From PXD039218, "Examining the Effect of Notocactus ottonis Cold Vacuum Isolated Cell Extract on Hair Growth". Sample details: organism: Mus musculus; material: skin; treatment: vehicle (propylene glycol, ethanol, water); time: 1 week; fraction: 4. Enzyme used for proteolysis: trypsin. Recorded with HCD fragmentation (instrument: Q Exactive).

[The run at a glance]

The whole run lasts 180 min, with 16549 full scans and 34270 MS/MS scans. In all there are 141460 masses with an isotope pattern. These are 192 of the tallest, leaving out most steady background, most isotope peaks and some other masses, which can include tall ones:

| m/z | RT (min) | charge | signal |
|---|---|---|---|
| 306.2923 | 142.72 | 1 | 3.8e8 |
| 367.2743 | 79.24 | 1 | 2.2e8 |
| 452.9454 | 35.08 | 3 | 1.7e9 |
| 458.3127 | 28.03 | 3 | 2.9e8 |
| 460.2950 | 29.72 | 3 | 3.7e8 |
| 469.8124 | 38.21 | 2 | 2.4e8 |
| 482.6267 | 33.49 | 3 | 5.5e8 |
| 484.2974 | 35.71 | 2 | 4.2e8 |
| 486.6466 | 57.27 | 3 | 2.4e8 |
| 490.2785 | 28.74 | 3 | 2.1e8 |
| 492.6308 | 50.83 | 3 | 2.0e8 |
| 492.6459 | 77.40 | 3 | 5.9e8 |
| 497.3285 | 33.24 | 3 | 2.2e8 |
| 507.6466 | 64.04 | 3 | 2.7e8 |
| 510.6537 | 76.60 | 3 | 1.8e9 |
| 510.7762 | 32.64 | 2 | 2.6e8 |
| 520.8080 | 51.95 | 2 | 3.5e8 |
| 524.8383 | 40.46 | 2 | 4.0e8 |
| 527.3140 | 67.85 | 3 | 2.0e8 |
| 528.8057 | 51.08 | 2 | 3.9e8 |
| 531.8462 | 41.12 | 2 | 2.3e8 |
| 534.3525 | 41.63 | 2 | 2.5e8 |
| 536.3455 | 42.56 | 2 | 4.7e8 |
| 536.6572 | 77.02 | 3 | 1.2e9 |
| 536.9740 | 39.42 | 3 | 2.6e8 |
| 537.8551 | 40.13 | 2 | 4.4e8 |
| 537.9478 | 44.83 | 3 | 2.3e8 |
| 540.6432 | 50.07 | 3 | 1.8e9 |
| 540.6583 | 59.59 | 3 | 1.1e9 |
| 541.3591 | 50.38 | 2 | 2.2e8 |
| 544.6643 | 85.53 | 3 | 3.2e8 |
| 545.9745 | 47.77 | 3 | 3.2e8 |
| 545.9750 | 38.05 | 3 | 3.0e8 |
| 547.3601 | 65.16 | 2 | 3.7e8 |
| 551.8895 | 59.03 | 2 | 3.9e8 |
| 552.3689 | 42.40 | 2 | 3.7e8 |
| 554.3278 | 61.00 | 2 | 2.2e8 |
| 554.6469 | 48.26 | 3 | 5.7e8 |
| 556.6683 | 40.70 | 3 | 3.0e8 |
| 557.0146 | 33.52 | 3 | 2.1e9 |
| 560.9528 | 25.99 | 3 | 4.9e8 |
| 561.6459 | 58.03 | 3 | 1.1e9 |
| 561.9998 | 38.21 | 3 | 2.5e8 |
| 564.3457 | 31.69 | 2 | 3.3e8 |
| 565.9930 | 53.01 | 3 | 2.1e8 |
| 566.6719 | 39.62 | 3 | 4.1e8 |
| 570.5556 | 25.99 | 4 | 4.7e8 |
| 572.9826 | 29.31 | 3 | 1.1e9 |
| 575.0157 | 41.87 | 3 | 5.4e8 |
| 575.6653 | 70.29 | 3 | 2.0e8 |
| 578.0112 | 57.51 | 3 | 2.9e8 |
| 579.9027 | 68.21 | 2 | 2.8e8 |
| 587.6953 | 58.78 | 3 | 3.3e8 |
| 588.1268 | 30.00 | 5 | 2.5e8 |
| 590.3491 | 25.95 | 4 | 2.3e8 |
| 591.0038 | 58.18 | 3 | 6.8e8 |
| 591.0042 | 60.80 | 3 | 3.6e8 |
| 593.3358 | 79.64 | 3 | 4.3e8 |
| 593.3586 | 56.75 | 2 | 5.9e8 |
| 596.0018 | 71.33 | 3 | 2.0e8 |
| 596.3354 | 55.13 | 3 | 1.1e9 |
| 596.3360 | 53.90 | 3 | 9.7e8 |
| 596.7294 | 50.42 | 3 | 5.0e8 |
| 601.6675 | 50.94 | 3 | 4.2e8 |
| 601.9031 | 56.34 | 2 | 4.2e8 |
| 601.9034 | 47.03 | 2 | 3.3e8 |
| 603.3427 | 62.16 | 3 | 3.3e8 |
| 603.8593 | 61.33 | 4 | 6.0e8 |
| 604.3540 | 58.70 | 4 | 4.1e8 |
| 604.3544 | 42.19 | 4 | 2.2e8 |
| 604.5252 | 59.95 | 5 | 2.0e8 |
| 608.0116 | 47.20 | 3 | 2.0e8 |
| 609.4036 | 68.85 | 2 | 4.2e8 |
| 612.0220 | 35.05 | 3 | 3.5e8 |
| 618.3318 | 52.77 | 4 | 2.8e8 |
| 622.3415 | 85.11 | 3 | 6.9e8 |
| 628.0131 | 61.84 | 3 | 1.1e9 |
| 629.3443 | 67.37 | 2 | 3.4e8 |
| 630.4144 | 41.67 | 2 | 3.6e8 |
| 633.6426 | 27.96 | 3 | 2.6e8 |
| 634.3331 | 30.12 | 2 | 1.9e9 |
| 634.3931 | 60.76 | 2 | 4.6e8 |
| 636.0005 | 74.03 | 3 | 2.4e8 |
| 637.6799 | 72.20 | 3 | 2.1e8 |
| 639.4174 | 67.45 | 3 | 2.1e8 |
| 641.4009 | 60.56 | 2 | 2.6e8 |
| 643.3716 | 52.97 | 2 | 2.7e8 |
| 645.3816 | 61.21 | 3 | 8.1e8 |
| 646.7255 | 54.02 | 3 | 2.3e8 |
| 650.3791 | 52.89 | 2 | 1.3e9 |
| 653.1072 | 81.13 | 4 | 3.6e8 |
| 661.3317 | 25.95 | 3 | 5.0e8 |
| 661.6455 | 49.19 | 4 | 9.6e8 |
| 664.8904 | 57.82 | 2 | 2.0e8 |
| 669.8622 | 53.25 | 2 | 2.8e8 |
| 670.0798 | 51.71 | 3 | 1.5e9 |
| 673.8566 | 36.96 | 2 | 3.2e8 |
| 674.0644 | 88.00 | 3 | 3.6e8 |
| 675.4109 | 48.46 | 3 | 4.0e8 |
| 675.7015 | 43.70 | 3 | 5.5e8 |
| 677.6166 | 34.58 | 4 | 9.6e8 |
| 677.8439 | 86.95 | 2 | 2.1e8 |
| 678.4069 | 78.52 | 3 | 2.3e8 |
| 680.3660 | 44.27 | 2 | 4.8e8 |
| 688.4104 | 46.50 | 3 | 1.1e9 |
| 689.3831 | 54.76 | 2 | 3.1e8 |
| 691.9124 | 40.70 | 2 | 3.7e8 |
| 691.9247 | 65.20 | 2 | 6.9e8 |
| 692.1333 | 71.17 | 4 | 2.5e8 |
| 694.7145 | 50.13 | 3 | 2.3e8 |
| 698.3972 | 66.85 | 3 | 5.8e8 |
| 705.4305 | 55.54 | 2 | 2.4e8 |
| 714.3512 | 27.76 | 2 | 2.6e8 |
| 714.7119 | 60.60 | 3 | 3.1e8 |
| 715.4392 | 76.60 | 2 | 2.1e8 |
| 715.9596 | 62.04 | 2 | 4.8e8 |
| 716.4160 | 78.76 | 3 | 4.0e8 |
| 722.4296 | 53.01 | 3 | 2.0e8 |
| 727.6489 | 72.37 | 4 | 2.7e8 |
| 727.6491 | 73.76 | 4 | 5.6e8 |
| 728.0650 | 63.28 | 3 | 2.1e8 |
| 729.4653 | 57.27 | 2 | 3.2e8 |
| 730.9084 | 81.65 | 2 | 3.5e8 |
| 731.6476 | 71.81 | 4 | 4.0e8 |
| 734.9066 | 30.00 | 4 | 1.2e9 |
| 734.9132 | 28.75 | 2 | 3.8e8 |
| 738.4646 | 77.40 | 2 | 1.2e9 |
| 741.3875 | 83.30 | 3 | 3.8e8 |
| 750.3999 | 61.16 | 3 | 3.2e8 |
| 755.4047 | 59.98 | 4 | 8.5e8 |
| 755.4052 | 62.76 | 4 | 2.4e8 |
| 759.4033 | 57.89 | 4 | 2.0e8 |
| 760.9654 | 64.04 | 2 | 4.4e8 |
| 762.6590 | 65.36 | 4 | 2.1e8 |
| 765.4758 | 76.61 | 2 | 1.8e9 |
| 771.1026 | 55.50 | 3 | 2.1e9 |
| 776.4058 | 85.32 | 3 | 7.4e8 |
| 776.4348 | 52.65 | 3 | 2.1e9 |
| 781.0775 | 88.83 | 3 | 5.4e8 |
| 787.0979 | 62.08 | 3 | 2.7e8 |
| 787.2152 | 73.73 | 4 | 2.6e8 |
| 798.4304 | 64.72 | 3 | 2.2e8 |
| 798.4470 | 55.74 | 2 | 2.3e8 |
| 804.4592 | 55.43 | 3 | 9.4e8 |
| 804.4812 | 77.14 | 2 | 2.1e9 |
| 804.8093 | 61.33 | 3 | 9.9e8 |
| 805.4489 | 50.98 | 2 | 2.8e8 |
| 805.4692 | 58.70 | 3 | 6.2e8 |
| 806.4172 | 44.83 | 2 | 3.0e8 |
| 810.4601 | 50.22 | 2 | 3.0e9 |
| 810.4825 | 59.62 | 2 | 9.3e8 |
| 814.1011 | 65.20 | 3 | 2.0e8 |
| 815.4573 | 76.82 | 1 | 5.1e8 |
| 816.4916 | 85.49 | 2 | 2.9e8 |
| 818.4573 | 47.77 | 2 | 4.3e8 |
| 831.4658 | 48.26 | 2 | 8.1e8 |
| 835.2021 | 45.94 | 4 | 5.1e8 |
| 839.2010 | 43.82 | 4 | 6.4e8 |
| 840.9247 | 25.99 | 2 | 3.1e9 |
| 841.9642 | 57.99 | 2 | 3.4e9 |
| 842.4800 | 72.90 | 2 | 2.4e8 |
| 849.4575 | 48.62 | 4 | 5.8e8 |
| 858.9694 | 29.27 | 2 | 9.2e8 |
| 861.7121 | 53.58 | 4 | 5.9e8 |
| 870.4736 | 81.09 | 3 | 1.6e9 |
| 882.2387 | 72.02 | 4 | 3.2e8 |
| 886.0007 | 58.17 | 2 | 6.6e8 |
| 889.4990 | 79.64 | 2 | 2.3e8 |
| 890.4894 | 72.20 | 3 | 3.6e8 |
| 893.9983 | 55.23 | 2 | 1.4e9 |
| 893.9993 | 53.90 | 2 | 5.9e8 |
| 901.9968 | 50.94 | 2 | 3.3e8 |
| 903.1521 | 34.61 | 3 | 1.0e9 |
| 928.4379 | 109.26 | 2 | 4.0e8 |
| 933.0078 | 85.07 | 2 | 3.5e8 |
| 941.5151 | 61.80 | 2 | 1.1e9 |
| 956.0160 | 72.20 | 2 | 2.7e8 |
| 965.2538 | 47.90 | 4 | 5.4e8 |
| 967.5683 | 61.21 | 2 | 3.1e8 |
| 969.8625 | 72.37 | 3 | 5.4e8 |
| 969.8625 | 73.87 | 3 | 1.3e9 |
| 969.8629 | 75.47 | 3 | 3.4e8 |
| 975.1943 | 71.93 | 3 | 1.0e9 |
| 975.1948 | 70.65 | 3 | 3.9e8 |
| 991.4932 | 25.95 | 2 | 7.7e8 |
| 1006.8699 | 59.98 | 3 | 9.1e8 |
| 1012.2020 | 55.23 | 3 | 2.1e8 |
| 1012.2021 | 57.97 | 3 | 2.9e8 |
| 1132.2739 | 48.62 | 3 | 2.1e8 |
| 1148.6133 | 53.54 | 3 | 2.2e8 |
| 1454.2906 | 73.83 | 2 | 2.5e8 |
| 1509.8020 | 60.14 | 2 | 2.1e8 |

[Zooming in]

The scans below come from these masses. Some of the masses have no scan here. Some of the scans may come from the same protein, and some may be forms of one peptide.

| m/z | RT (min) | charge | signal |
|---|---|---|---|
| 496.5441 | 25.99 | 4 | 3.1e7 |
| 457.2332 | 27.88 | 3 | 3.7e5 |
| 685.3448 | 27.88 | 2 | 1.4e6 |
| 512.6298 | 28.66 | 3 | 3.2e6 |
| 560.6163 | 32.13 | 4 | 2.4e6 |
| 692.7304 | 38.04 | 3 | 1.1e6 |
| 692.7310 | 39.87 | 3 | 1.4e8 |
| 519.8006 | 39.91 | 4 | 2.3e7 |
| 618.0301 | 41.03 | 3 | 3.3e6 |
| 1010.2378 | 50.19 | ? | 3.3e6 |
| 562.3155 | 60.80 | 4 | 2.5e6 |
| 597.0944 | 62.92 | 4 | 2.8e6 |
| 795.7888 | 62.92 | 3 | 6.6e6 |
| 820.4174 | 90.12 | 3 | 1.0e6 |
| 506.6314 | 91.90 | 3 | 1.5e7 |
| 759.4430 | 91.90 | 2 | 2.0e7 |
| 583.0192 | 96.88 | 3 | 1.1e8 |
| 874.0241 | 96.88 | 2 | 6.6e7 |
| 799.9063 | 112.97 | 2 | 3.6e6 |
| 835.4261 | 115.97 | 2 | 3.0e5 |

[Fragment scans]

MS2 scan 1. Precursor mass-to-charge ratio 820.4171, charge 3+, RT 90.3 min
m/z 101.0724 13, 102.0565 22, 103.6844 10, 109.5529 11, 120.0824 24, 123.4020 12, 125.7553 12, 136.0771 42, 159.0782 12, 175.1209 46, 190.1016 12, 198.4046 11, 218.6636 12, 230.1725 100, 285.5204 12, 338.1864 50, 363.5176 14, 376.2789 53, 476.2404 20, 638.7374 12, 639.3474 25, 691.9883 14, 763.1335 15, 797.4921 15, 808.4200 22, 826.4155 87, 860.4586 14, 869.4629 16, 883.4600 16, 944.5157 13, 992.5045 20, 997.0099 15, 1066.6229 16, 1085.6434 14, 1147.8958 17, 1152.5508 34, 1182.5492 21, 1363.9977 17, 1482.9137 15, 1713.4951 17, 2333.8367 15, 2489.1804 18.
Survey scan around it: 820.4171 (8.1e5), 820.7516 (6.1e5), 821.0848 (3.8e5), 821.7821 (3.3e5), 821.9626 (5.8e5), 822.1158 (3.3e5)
Likeliest peptide: (tmt)-MDSELK(tmt)N(deam)MQDLVEEYR
P(correct): 0.70
Alternative assignments: another sequence or form [0.30]
Fragment matches: 101.0724 is immonium Q; 102.0565 is immonium E; 136.0771 is immonium Y; 175.1209 is y(1); 230.1725 is cleaved tag; 338.1864 is y(2); 476.2404 is b(2); 639.3474 is b(7)^2; 808.4200 is y(6); 826.4155 is b(10)^2; 992.5045 is y(14)^2; 997.0099 is b(13)^2; 1182.5492 is y(9)

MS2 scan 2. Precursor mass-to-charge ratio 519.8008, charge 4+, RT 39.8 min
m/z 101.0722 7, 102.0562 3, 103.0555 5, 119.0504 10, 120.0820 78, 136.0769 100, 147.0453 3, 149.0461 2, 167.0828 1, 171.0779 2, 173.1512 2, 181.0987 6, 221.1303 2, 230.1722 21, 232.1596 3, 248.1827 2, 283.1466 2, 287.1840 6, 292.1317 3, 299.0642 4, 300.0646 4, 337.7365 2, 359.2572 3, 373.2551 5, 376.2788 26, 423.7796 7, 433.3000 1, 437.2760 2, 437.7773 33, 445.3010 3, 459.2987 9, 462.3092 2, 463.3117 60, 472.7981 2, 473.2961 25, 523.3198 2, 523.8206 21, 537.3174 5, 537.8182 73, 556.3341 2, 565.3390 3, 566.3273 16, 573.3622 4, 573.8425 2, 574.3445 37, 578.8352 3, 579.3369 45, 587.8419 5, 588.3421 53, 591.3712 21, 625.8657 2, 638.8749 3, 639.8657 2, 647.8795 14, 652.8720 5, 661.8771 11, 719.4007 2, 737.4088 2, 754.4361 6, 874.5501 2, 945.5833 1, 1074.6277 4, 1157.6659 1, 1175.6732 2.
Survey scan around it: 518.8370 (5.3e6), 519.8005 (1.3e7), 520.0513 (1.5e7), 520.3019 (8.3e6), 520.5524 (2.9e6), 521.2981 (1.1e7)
Likeliest peptide: (tmt)-SK(tmt)AEAETFYQSK(tmt)
P(correct): 0.99
Fragment matches: 101.0722 is immonium Q; 102.0562 is immonium E; 120.0820 is immonium F; 136.0769 is immonium Y; 230.1722 is cleaved tag; 232.1596 is y(2)^2; 287.1840 is y(3)-H2O^2; 292.1317 is internal-YQ; 337.7365 is b(2)^2; 373.2551 is b(3)^2; 376.2788 is y(1); 437.7773 is b(4)^2; 445.3010 is y(2)-H2O; 463.3117 is y(2); 473.2961 is b(5)^2; 537.8182 is b(6)^2; 573.3622 is y(3)-H2O; 574.3445 is y(3)-NH3; 579.3369 is b(7)-H2O^2; 588.3421 is b(7)^2; 591.3712 is y(3); 652.8720 is b(8)-H2O^2; 661.8771 is b(8)^2; 737.4088 is y(4)-NH3; 754.4361 is y(4); 874.5501 is b(4); 945.5833 is b(5); 1074.6277 is b(6); 1157.6659 is b(7)-H2O; 1175.6732 is b(7)

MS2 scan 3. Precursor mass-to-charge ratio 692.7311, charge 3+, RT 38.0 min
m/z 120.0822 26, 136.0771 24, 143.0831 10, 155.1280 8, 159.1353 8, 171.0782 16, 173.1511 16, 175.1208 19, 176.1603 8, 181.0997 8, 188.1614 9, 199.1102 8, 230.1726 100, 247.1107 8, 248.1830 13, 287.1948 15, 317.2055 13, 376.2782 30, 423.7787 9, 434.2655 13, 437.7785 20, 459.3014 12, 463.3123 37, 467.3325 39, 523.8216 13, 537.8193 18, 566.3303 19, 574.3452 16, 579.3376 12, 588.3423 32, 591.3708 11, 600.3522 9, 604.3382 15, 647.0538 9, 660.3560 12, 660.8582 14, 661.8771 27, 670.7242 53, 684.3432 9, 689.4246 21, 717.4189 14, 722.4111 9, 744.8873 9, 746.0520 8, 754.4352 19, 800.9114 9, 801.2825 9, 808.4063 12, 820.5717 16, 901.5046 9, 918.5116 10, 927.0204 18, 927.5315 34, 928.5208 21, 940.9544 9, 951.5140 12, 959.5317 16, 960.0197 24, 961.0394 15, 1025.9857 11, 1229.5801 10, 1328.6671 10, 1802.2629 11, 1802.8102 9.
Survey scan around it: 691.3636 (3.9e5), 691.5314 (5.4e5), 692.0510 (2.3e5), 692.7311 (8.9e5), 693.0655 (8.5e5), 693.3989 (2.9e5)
Same neutral mass as scan 2, at another charge, but 2 min earlier. Shared peaks include scan 2's b(4)^2, b(6)^2, b(7)^2, b(8)^2, y(1), y(2), y(3) and y(4).
Likeliest peptide: (tmt)-SK(tmt)AEAETFYQSK(tmt)
P(correct): 0.99
Fragment matches: 120.0822 is immonium F; 136.0771 is immonium Y; 230.1726 is cleaved tag; 317.2055 is b(1); 376.2782 is y(1); 437.7785 is b(4)^2; 463.3123 is y(2); 537.8193 is b(6)^2; 574.3452 is y(3)-NH3; 579.3376 is b(7)-H2O^2; 588.3423 is b(7)^2; 591.3708 is y(3); 661.8771 is b(8)^2; 754.4352 is y(4); 901.5046 is y(5)

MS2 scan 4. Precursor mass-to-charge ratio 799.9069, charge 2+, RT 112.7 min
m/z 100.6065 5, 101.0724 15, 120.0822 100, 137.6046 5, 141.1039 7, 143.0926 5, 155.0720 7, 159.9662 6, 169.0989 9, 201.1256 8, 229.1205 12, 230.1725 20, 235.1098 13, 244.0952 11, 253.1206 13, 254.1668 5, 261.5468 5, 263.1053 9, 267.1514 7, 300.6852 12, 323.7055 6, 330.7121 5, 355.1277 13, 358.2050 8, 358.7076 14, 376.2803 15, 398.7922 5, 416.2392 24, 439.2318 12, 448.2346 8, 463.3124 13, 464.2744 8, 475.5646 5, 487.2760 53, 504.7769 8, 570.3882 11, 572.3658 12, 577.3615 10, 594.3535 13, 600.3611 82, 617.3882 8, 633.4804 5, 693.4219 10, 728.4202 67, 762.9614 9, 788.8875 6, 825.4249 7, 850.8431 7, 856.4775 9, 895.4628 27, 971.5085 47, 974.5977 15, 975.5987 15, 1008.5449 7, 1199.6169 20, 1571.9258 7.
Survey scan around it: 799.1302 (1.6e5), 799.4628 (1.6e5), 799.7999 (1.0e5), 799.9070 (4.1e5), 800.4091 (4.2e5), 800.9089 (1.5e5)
Likeliest peptide: (tmt)-ADALQQDIDFFS
P(correct): 0.99
Fragment matches: 101.0724 is immonium Q; 120.0822 is immonium F; 201.1256 is internal-DI-CO; 229.1205 is internal-DI; 230.1725 is cleaved tag; 235.1098 is y(2)-H2O; 244.0952 is internal-QD; 253.1206 is y(2); 263.1053 is internal-DF; 416.2392 is b(2); 487.2760 is b(3); 572.3658 is a(4); 600.3611 is b(4); 728.4202 is b(5); 856.4775 is b(6); 971.5085 is b(7); 1199.6169 is b(9)

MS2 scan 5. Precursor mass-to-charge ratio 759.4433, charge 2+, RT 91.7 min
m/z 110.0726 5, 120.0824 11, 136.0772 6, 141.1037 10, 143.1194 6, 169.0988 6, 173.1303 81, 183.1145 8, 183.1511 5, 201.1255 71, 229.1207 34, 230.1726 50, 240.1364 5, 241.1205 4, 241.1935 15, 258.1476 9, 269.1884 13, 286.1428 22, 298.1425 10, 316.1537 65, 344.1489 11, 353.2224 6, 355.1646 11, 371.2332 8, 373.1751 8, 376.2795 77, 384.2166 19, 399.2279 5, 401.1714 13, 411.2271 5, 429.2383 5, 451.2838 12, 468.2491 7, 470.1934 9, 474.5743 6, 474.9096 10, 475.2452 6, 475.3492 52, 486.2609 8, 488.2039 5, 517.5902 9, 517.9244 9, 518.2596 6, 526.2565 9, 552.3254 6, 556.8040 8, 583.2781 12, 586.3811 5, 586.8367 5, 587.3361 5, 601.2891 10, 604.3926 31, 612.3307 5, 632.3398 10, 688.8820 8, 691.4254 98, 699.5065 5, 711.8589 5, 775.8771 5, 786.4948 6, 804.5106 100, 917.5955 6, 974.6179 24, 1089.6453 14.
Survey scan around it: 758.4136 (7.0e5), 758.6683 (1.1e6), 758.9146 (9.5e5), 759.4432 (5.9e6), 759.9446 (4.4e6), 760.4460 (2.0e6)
Likeliest peptide: SLDLDGIISEVK(tmt)
P(correct): 0.99
Fragment matches: 173.1303 is a(2); 183.1145 is b(2)-H2O; 201.1255 is b(2); 229.1207 is internal-LD; 230.1726 is cleaved tag; 286.1428 is internal-LDG; 298.1425 is b(3)-H2O; 316.1537 is b(3); 344.1489 is internal-DLD; 371.2332 is internal-GIIS; 376.2795 is y(1); 399.2279 is internal-LDGI; 401.1714 is internal-DLDG; 411.2271 is b(4)-H2O; 429.2383 is b(4); 475.3492 is y(2); 526.2565 is b(5)-H2O; 583.2781 is b(6)-H2O; 586.3811 is y(3)-H2O; 601.2891 is b(6); 604.3926 is y(3); 691.4254 is y(4); 786.4948 is y(5)-H2O; 804.5106 is y(5); 917.5955 is y(6); 974.6179 is y(7); 1089.6453 is y(8)

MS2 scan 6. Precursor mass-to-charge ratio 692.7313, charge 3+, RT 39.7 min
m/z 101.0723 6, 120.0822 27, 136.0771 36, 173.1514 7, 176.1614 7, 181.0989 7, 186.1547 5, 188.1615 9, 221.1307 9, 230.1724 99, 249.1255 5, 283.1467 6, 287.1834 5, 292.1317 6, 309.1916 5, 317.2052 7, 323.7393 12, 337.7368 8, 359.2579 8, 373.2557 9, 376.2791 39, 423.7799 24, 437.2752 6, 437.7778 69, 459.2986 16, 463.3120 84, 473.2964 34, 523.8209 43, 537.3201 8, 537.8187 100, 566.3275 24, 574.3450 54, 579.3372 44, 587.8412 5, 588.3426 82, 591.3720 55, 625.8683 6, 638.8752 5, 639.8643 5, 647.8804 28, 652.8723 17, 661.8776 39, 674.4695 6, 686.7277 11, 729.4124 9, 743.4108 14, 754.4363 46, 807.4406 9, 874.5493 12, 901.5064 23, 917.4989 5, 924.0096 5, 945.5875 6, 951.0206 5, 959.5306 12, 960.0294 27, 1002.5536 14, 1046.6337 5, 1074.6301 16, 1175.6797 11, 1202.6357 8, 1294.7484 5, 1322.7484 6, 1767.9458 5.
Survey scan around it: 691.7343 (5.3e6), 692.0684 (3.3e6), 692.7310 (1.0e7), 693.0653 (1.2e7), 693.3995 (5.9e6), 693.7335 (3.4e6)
Same precursor as scan 3, but 2 min later. The peaks in common include scan 3's b(6)^2, b(7)^2, b(8)^2, y(1), y(2), y(3), y(4) and y(5).
Likeliest peptide: (tmt)-SK(tmt)AEAETFYQSK(tmt)
P(correct): 0.99
Fragment matches: 101.0723 is immonium Q; 120.0822 is immonium F; 136.0771 is immonium Y; 221.1307 is internal-TF-CO; 230.1724 is cleaved tag; 249.1255 is internal-TF; 287.1834 is y(3)-H2O^2; 292.1317 is internal-YQ; 317.2052 is b(1); 337.7368 is b(2)^2; 373.2557 is b(3)^2; 376.2791 is y(1); 437.7778 is b(4)^2; 463.3120 is y(2); 473.2964 is b(5)^2; 537.8187 is b(6)^2; 574.3450 is y(3)-NH3; 579.3372 is b(7)-H2O^2; 588.3426 is b(7)^2; 591.3720 is y(3); 652.8723 is b(8)-H2O^2; 661.8776 is b(8)^2; 674.4695 is b(2); 686.7277 is prec-H2O^3; 743.4108 is b(9)^2; 754.4363 is y(4); 807.4406 is b(10)^2; 874.5493 is b(4); 901.5064 is y(5); 945.5875 is b(5); 1002.5536 is y(6); 1046.6337 is a(6); 1074.6301 is b(6); 1175.6797 is b(7); 1202.6357 is y(8); 1294.7484 is a(8); 1322.7484 is b(8)

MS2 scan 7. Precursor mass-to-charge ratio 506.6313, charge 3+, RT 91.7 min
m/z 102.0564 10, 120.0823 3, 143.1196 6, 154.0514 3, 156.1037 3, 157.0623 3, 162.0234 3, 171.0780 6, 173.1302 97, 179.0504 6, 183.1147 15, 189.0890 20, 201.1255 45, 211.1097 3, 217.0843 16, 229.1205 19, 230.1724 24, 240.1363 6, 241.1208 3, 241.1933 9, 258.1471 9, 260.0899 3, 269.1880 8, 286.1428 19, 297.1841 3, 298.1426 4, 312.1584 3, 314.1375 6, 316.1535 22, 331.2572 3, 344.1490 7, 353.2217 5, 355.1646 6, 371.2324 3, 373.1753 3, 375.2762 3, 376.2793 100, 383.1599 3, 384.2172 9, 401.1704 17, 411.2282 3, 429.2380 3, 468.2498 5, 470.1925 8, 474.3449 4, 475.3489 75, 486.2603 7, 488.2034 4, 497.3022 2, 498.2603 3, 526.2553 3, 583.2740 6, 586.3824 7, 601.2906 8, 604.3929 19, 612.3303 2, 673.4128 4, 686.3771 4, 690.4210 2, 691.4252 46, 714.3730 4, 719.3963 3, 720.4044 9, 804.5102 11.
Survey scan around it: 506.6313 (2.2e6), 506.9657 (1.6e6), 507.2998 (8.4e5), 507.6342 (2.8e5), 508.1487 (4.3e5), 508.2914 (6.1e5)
The same neutral mass as scan 5, at another charge and at about the same time. The peaks in common include that scan's b(3), b(4), b(6), y(1), y(2), y(3), y(4) and y(5).
Likeliest peptide: SLDLDGIISEVK(tmt)
P(correct): 0.99
Fragment matches: 102.0564 is immonium E; 173.1302 is a(2); 183.1147 is b(2)-H2O; 189.0890 is internal-SE-CO; 201.1255 is b(2); 217.0843 is internal-SE; 229.1205 is internal-LD; 230.1724 is cleaved tag; 286.1428 is internal-LDG; 298.1426 is b(3)-H2O; 316.1535 is b(3); 344.1490 is internal-DLD; 371.2324 is internal-GIIS; 376.2793 is y(1); 401.1704 is internal-DLDG; 411.2282 is b(4)-H2O; 429.2380 is b(4); 475.3489 is y(2); 526.2553 is b(5)-H2O; 583.2740 is b(6)-H2O; 586.3824 is y(3)-H2O; 601.2906 is b(6); 604.3929 is y(3); 673.4128 is y(4)-H2O; 686.3771 is a(7); 691.4252 is y(4); 714.3730 is b(7); 804.5102 is y(5)

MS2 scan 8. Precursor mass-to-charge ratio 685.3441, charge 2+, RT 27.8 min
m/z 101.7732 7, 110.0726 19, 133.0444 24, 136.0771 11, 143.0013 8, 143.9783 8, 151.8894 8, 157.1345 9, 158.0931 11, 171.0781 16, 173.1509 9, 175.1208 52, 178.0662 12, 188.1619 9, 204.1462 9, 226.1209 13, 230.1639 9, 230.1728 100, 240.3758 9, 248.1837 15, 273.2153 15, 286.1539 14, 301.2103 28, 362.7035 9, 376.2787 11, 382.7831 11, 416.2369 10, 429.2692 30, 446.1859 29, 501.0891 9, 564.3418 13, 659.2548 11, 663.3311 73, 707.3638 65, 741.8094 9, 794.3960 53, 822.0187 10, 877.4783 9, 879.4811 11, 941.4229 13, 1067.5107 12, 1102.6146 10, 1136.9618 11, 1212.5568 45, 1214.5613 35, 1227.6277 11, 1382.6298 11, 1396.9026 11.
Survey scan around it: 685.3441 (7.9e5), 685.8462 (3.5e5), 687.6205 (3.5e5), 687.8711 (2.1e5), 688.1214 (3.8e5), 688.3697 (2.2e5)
Likeliest peptide: (tmt)-AQYDSIC(cam)QR
P(correct): 0.98
Fragment matches: 133.0444 is immonium C(cam); 136.0771 is immonium Y; 158.0931 is y(1)-NH3; 175.1208 is y(1); 230.1728 is cleaved tag; 273.2153 is a(1); 286.1539 is y(2)-NH3; 301.2103 is b(1); 429.2692 is b(2); 446.1859 is y(3)-NH3; 564.3418 is a(3); 663.3311 is y(5); 707.3638 is b(4); 794.3960 is b(5); 941.4229 is y(7); 1067.5107 is b(7)

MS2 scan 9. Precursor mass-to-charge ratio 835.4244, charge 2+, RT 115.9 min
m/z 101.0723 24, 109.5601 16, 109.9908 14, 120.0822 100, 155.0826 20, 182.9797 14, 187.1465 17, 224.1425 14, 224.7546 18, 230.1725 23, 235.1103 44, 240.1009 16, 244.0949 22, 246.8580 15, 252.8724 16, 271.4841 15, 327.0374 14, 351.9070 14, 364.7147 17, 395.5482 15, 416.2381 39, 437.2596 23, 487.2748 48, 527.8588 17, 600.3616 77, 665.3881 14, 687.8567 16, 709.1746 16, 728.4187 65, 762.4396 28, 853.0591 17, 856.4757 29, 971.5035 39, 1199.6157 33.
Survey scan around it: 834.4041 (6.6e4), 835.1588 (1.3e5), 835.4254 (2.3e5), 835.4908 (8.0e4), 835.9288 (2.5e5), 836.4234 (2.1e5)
Against scan 4, this peptide measures about 71.04 Da heavier. The peaks in common include scan 4's b(2), b(3), b(4), b(5), b(6), b(7) and b(9).
Likeliest peptide: (tmt)-ADALQQDIDFFSA
P(correct): 0.99
Fragment matches: 101.0723 is immonium Q; 120.0822 is immonium F; 230.1725 is cleaved tag; 235.1103 is internal-FS; 244.0949 is internal-QD; 416.2381 is b(2); 487.2748 is b(3); 600.3616 is b(4); 728.4187 is b(5); 856.4757 is b(6); 971.5035 is b(7); 1199.6157 is b(9)

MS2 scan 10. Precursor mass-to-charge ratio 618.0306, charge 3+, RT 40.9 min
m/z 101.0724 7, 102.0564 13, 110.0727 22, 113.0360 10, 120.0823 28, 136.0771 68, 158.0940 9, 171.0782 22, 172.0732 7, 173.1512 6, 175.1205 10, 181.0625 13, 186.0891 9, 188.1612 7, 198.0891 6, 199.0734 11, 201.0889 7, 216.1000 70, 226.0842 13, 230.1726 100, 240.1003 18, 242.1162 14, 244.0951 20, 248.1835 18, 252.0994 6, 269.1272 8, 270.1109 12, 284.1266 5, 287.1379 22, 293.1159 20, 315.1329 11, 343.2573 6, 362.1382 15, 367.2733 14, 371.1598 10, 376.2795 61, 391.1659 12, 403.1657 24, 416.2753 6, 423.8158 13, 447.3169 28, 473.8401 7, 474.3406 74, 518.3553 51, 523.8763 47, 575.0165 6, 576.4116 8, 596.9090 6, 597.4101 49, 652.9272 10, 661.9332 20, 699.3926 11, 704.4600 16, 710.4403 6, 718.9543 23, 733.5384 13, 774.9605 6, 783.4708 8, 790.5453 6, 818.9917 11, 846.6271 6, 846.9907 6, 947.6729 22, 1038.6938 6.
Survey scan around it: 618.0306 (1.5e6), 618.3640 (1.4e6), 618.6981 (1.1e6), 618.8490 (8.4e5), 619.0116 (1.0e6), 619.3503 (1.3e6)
Likeliest peptide: TNAENEFVTIK(tmt)K(tmt)
P(correct): 0.99
Fragment matches: 102.0564 is immonium E; 120.0823 is immonium F; 158.0940 is internal-NA-CO; 186.0891 is internal-NA; 198.0891 is b(2)-H2O; 199.0734 is b(2)-NH3; 201.0889 is internal-AE; 216.1000 is b(2); 226.0842 is internal-EN-H2O; 230.1726 is cleaved tag; 244.0951 is internal-EN; 269.1272 is b(3)-H2O; 270.1109 is b(3)-NH3; 287.1379 is b(3); 315.1329 is internal-NAE; 367.2733 is y(2)^2; 376.2795 is y(1); 391.1659 is internal-NEF; 423.8158 is y(3)^2; 474.3406 is y(4)^2; 523.8763 is y(5)^2; 597.4101 is y(6)^2; 652.9272 is y(7)-H2O^2; 661.9332 is y(7)^2; 710.4403 is y(8)-NH3^2; 718.9543 is y(8)^2; 733.5384 is y(2); 774.9605 is y(9)-NH3^2; 783.4708 is y(9)^2; 818.9917 is y(10)^2; 846.6271 is y(3); 947.6729 is y(4)

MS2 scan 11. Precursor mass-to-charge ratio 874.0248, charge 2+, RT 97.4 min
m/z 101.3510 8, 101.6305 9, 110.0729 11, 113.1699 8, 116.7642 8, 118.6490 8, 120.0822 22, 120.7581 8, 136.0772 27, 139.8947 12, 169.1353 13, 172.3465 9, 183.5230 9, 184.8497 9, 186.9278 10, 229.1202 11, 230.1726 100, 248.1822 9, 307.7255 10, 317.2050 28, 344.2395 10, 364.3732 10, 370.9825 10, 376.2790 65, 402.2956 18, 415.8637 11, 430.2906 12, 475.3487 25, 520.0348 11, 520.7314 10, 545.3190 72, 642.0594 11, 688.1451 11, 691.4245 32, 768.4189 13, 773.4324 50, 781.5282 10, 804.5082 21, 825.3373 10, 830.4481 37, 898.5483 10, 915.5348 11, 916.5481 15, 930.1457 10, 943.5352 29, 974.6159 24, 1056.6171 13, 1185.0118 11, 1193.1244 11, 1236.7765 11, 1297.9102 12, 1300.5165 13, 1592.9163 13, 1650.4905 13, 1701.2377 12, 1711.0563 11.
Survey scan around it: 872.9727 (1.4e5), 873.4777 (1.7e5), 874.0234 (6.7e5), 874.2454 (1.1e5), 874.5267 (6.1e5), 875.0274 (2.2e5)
Relative to scan 7, this peptide measures about 229.16 Da heavier. Recurring here: scan 7's y(1), y(2), y(4) and y(5). Shifted by that mass: that scan's b(2) to 430.2906, b(3) to 545.3190, b(6) to 830.4481, b(7) to 943.5352.
Likeliest peptide: (tmt)-SLDLDGIISEVK(tmt)
P(correct): 0.99
Fragment matches: 229.1202 is internal-LD; 230.1726 is cleaved tag; 317.2050 is b(1); 376.2790 is y(1); 402.2956 is a(2); 430.2906 is b(2); 475.3487 is y(2); 545.3190 is b(3); 691.4245 is y(4); 773.4324 is b(5); 804.5082 is y(5); 830.4481 is b(6); 943.5352 is b(7); 974.6159 is y(7); 1056.6171 is b(8)

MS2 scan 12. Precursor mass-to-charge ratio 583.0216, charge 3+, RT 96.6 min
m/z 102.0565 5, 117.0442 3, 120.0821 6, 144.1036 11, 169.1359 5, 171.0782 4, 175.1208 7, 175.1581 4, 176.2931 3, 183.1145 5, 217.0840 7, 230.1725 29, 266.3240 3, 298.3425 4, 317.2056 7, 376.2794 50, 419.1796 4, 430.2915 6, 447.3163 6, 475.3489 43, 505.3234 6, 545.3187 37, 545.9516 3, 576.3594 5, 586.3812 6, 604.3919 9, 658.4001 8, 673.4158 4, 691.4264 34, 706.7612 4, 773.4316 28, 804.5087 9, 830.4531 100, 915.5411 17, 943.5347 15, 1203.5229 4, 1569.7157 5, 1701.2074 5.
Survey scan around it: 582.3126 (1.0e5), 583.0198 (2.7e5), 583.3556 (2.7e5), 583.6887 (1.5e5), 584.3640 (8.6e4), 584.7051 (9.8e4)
Same neutral mass as scan 11, in a different charge state. Recurring here: that scan's b(3), b(5), b(6), b(7), y(1), y(2), y(4) and y(5).
Likeliest peptide: (tmt)-SLDLDGIISEVK(tmt)
P(correct): 0.99
Fragment matches: 102.0565 is immonium E; 217.0840 is internal-SE; 230.1725 is cleaved tag; 317.2056 is b(1); 376.2794 is y(1); 430.2915 is b(2); 475.3489 is y(2); 545.3187 is b(3); 586.3812 is y(3)-H2O; 604.3919 is y(3); 658.4001 is b(4); 673.4158 is y(4)-H2O; 691.4264 is y(4); 773.4316 is b(5); 804.5087 is y(5); 830.4531 is b(6); 915.5411 is a(7); 943.5347 is b(7)

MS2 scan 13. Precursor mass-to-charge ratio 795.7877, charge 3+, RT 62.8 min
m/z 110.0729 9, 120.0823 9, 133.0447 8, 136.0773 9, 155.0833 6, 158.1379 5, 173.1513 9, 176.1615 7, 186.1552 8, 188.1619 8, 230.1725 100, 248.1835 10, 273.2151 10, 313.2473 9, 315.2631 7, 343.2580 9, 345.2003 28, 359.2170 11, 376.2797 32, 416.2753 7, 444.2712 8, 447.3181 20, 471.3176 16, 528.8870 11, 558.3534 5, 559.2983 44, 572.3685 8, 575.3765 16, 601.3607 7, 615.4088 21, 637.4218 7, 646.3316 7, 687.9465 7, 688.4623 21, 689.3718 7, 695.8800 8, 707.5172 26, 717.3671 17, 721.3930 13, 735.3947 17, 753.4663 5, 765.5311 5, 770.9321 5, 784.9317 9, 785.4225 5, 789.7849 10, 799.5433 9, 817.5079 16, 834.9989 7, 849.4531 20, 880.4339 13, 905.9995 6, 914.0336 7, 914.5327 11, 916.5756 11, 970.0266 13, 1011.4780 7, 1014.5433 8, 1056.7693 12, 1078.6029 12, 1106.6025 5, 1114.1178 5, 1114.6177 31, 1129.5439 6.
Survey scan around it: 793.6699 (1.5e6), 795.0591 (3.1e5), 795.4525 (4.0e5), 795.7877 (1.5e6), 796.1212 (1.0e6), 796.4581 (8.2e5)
Likeliest peptide: (tmt)-DVDSAYMTK(tmt)VELQAK(tmt)
P(correct): 0.99
Fragment matches: 136.0773 is immonium Y; 230.1725 is cleaved tag; 345.2003 is b(1); 376.2797 is y(1); 416.2753 is a(2); 444.2712 is b(2); 447.3181 is y(2); 558.3534 is y(3)-NH3; 559.2983 is b(3); 575.3765 is y(3); 637.4218 is y(7)^2; 646.3316 is b(4); 687.9465 is y(8)^2; 688.4623 is y(4); 689.3718 is a(5); 717.3671 is b(5); 735.3947 is b(9)^2; 753.4663 is y(9)^2; 784.9317 is b(10)^2; 789.7849 is prec-H2O^3; 817.5079 is y(5); 834.9989 is y(10)^2; 849.4531 is b(11)^2; 880.4339 is b(6); 905.9995 is b(12)^2; 914.0336 is y(12)^2; 914.5327 is y(12)^2 M+1; 916.5756 is y(6); 970.0266 is b(13)^2; 1011.4780 is b(7)

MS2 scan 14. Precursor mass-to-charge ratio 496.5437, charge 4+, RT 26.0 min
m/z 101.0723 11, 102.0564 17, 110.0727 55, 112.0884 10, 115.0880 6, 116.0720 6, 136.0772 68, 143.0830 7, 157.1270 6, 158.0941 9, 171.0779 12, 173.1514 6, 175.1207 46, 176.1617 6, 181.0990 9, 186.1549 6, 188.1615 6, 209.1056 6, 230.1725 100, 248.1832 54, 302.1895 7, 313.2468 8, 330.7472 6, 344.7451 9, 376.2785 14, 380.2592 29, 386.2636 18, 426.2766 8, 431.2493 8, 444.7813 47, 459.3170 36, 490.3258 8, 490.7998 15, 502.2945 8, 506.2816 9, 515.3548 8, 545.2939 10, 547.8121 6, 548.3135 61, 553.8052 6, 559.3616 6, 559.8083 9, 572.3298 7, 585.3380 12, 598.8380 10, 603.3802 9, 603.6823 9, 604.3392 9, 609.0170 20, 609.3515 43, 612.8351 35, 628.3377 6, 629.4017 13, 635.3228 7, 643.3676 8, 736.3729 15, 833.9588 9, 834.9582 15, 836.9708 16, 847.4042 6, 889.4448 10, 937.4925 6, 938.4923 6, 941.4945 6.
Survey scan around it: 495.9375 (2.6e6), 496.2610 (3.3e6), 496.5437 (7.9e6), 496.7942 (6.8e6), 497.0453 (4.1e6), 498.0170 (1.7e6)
Likeliest peptide: (tmt)-TK(tmt)YEDEINK(tmt)R
P(correct): 0.90
Fragment matches: 102.0564 is immonium E; 112.0884 is immonium R-NH3; 136.0772 is immonium Y; 158.0941 is y(1)-NH3; 175.1207 is y(1); 230.1725 is cleaved tag; 344.7451 is b(2)^2; 380.2592 is y(4)^2; 426.2766 is b(3)^2; 444.7813 is y(5)^2; 490.7998 is b(4)^2; 502.2945 is y(6)^2; 515.3548 is y(2)-NH3; 548.3135 is b(5)^2; 612.8351 is b(6)^2; 629.4017 is y(3)-NH3

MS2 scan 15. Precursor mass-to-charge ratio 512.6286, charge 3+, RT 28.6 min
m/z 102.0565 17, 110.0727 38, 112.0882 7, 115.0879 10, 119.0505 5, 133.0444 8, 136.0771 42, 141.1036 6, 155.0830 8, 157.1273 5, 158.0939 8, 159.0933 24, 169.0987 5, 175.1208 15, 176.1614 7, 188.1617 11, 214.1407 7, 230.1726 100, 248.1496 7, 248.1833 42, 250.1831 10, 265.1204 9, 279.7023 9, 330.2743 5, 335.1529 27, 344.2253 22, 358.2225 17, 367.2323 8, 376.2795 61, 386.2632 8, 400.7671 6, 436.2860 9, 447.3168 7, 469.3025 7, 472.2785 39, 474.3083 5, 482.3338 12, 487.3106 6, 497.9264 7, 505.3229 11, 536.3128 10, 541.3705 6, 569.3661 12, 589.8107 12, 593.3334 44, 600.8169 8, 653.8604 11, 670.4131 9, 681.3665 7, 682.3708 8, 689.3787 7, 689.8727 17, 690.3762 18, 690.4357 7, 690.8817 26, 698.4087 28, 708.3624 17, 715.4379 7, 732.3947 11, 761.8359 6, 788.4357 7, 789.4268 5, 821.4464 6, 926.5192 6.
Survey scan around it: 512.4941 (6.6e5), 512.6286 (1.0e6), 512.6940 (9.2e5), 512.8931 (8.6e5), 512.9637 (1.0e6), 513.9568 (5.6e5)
Likeliest peptide: (tmt)-LRSEIDGC(cam)K(tmt)
P(correct): 0.99
Fragment matches: 102.0565 is immonium E; 112.0882 is immonium R-NH3; 133.0444 is immonium C(cam); 230.1726 is cleaved tag; 250.1831 is b(2)^2; 358.2225 is b(4)^2; 376.2795 is y(1); 472.2785 is b(6)^2; 482.3338 is b(2)-NH3; 536.3128 is y(2); 569.3661 is b(3)-NH3; 593.3334 is y(3); 698.4087 is b(4)-NH3; 708.3624 is y(4); 715.4379 is b(4); 821.4464 is y(5); 926.5192 is b(6)-NH3

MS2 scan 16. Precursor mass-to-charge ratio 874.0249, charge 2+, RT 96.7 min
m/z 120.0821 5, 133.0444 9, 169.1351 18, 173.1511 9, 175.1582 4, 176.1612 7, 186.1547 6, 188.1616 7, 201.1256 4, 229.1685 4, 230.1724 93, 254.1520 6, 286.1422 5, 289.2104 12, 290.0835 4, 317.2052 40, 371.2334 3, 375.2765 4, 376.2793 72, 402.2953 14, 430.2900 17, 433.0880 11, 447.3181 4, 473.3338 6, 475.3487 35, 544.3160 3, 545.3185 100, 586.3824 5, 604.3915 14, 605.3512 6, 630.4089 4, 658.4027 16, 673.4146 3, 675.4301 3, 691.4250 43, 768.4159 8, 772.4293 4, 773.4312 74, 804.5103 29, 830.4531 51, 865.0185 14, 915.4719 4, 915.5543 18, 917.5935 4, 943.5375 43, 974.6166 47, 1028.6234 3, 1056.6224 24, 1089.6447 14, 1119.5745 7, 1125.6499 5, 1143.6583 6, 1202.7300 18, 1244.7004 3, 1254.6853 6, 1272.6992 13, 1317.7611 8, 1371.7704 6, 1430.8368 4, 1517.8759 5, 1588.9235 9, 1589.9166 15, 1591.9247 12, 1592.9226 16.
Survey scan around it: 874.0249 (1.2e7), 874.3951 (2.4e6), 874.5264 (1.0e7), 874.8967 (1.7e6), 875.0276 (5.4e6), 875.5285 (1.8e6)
The same precursor as scan 11. The peaks in common include that scan's b(6), b(7), b(8), y(1), y(2), y(4), y(5) and y(7).
Likeliest peptide: (tmt)-SLDLDGIISEVK(tmt)
P(correct): 0.99
Fragment matches: 201.1256 is internal-IS; 230.1724 is cleaved tag; 286.1422 is internal-LDG; 289.2104 is a(1); 317.2052 is b(1); 371.2334 is internal-GIIS; 376.2793 is y(1); 402.2953 is a(2); 430.2900 is b(2); 475.3487 is y(2); 545.3185 is b(3); 586.3824 is y(3)-H2O; 604.3915 is y(3); 630.4089 is a(4); 658.4027 is b(4); 673.4146 is y(4)-H2O; 691.4250 is y(4); 773.4312 is b(5); 804.5103 is y(5); 830.4531 is b(6); 865.0185 is prec-H2O^2; 917.5935 is y(6); 943.5375 is b(7); 974.6166 is y(7); 1028.6234 is a(8); 1056.6224 is b(8); 1089.6447 is y(8); 1125.6499 is b(9)-H2O; 1143.6583 is b(9); 1202.7300 is y(9); 1244.7004 is a(10); 1254.6853 is b(10)-H2O; 1272.6992 is b(10); 1317.7611 is y(10); 1371.7704 is b(11); 1430.8368 is y(11)

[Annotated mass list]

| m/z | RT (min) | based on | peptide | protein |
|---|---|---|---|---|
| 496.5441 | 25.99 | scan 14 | (tmt)-TK(tmt)YEDEINK(tmt)R | Krt1 (or a close relative) |
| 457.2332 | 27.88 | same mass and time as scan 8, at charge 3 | (tmt)-AQYDSIC(cam)QR | Krt1 (or a close relative) |
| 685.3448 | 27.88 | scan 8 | (tmt)-AQYDSIC(cam)QR | Krt1 (or a close relative) |
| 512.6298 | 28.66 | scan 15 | (tmt)-LRSEIDGC(cam)K(tmt) | Krt1 (or a close relative) |
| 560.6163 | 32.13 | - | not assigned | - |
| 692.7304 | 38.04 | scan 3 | (tmt)-SK(tmt)AEAETFYQSK(tmt) | Krt1 (or a close relative) |
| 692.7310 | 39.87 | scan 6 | (tmt)-SK(tmt)AEAETFYQSK(tmt) | Krt1 (or a close relative) |
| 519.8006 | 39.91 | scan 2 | (tmt)-SK(tmt)AEAETFYQSK(tmt) | Krt1 (or a close relative) |
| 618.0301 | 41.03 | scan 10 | TNAENEFVTIK(tmt)K(tmt) | Krt1 (or a close relative) |
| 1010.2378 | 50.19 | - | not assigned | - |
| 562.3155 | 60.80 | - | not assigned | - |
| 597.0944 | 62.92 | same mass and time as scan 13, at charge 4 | (tmt)-DVDSAYMTK(tmt)VELQAK(tmt) | Krt1 (or a close relative) |
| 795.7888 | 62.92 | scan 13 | (tmt)-DVDSAYMTK(tmt)VELQAK(tmt) | Krt1 (or a close relative) |
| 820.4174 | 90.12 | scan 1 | (tmt)-MDSELK(tmt)N(deam)MQDLVEEYR (uncertain) | Krt1 (or a close relative), if the peptide is right |
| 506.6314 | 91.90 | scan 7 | SLDLDGIISEVK(tmt) | Krt1 (or a close relative) |
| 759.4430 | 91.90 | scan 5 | SLDLDGIISEVK(tmt) | Krt1 (or a close relative) |
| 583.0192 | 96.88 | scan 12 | (tmt)-SLDLDGIISEVK(tmt) | Krt1 (or a close relative) |
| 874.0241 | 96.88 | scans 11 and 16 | (tmt)-SLDLDGIISEVK(tmt) | Krt1 (or a close relative) |
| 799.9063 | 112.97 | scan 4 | (tmt)-ADALQQDIDFFS | Krt1 (or a close relative) |
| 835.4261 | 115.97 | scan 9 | (tmt)-ADALQQDIDFFSA | Krt1 (or a close relative) |

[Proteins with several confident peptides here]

- Scans 2, 3, 4, 5, 6, 7, 8, 9, 10, 11, 12, 13, 14, 15 and 16: 9 peptides of Keratin, type II cytoskeletal 1 (Krt1, P04104, Mus musculus). These scans cover residues 276-325, 352-384 and 416-424 of its 637 residues. Scan 1 may belong here too.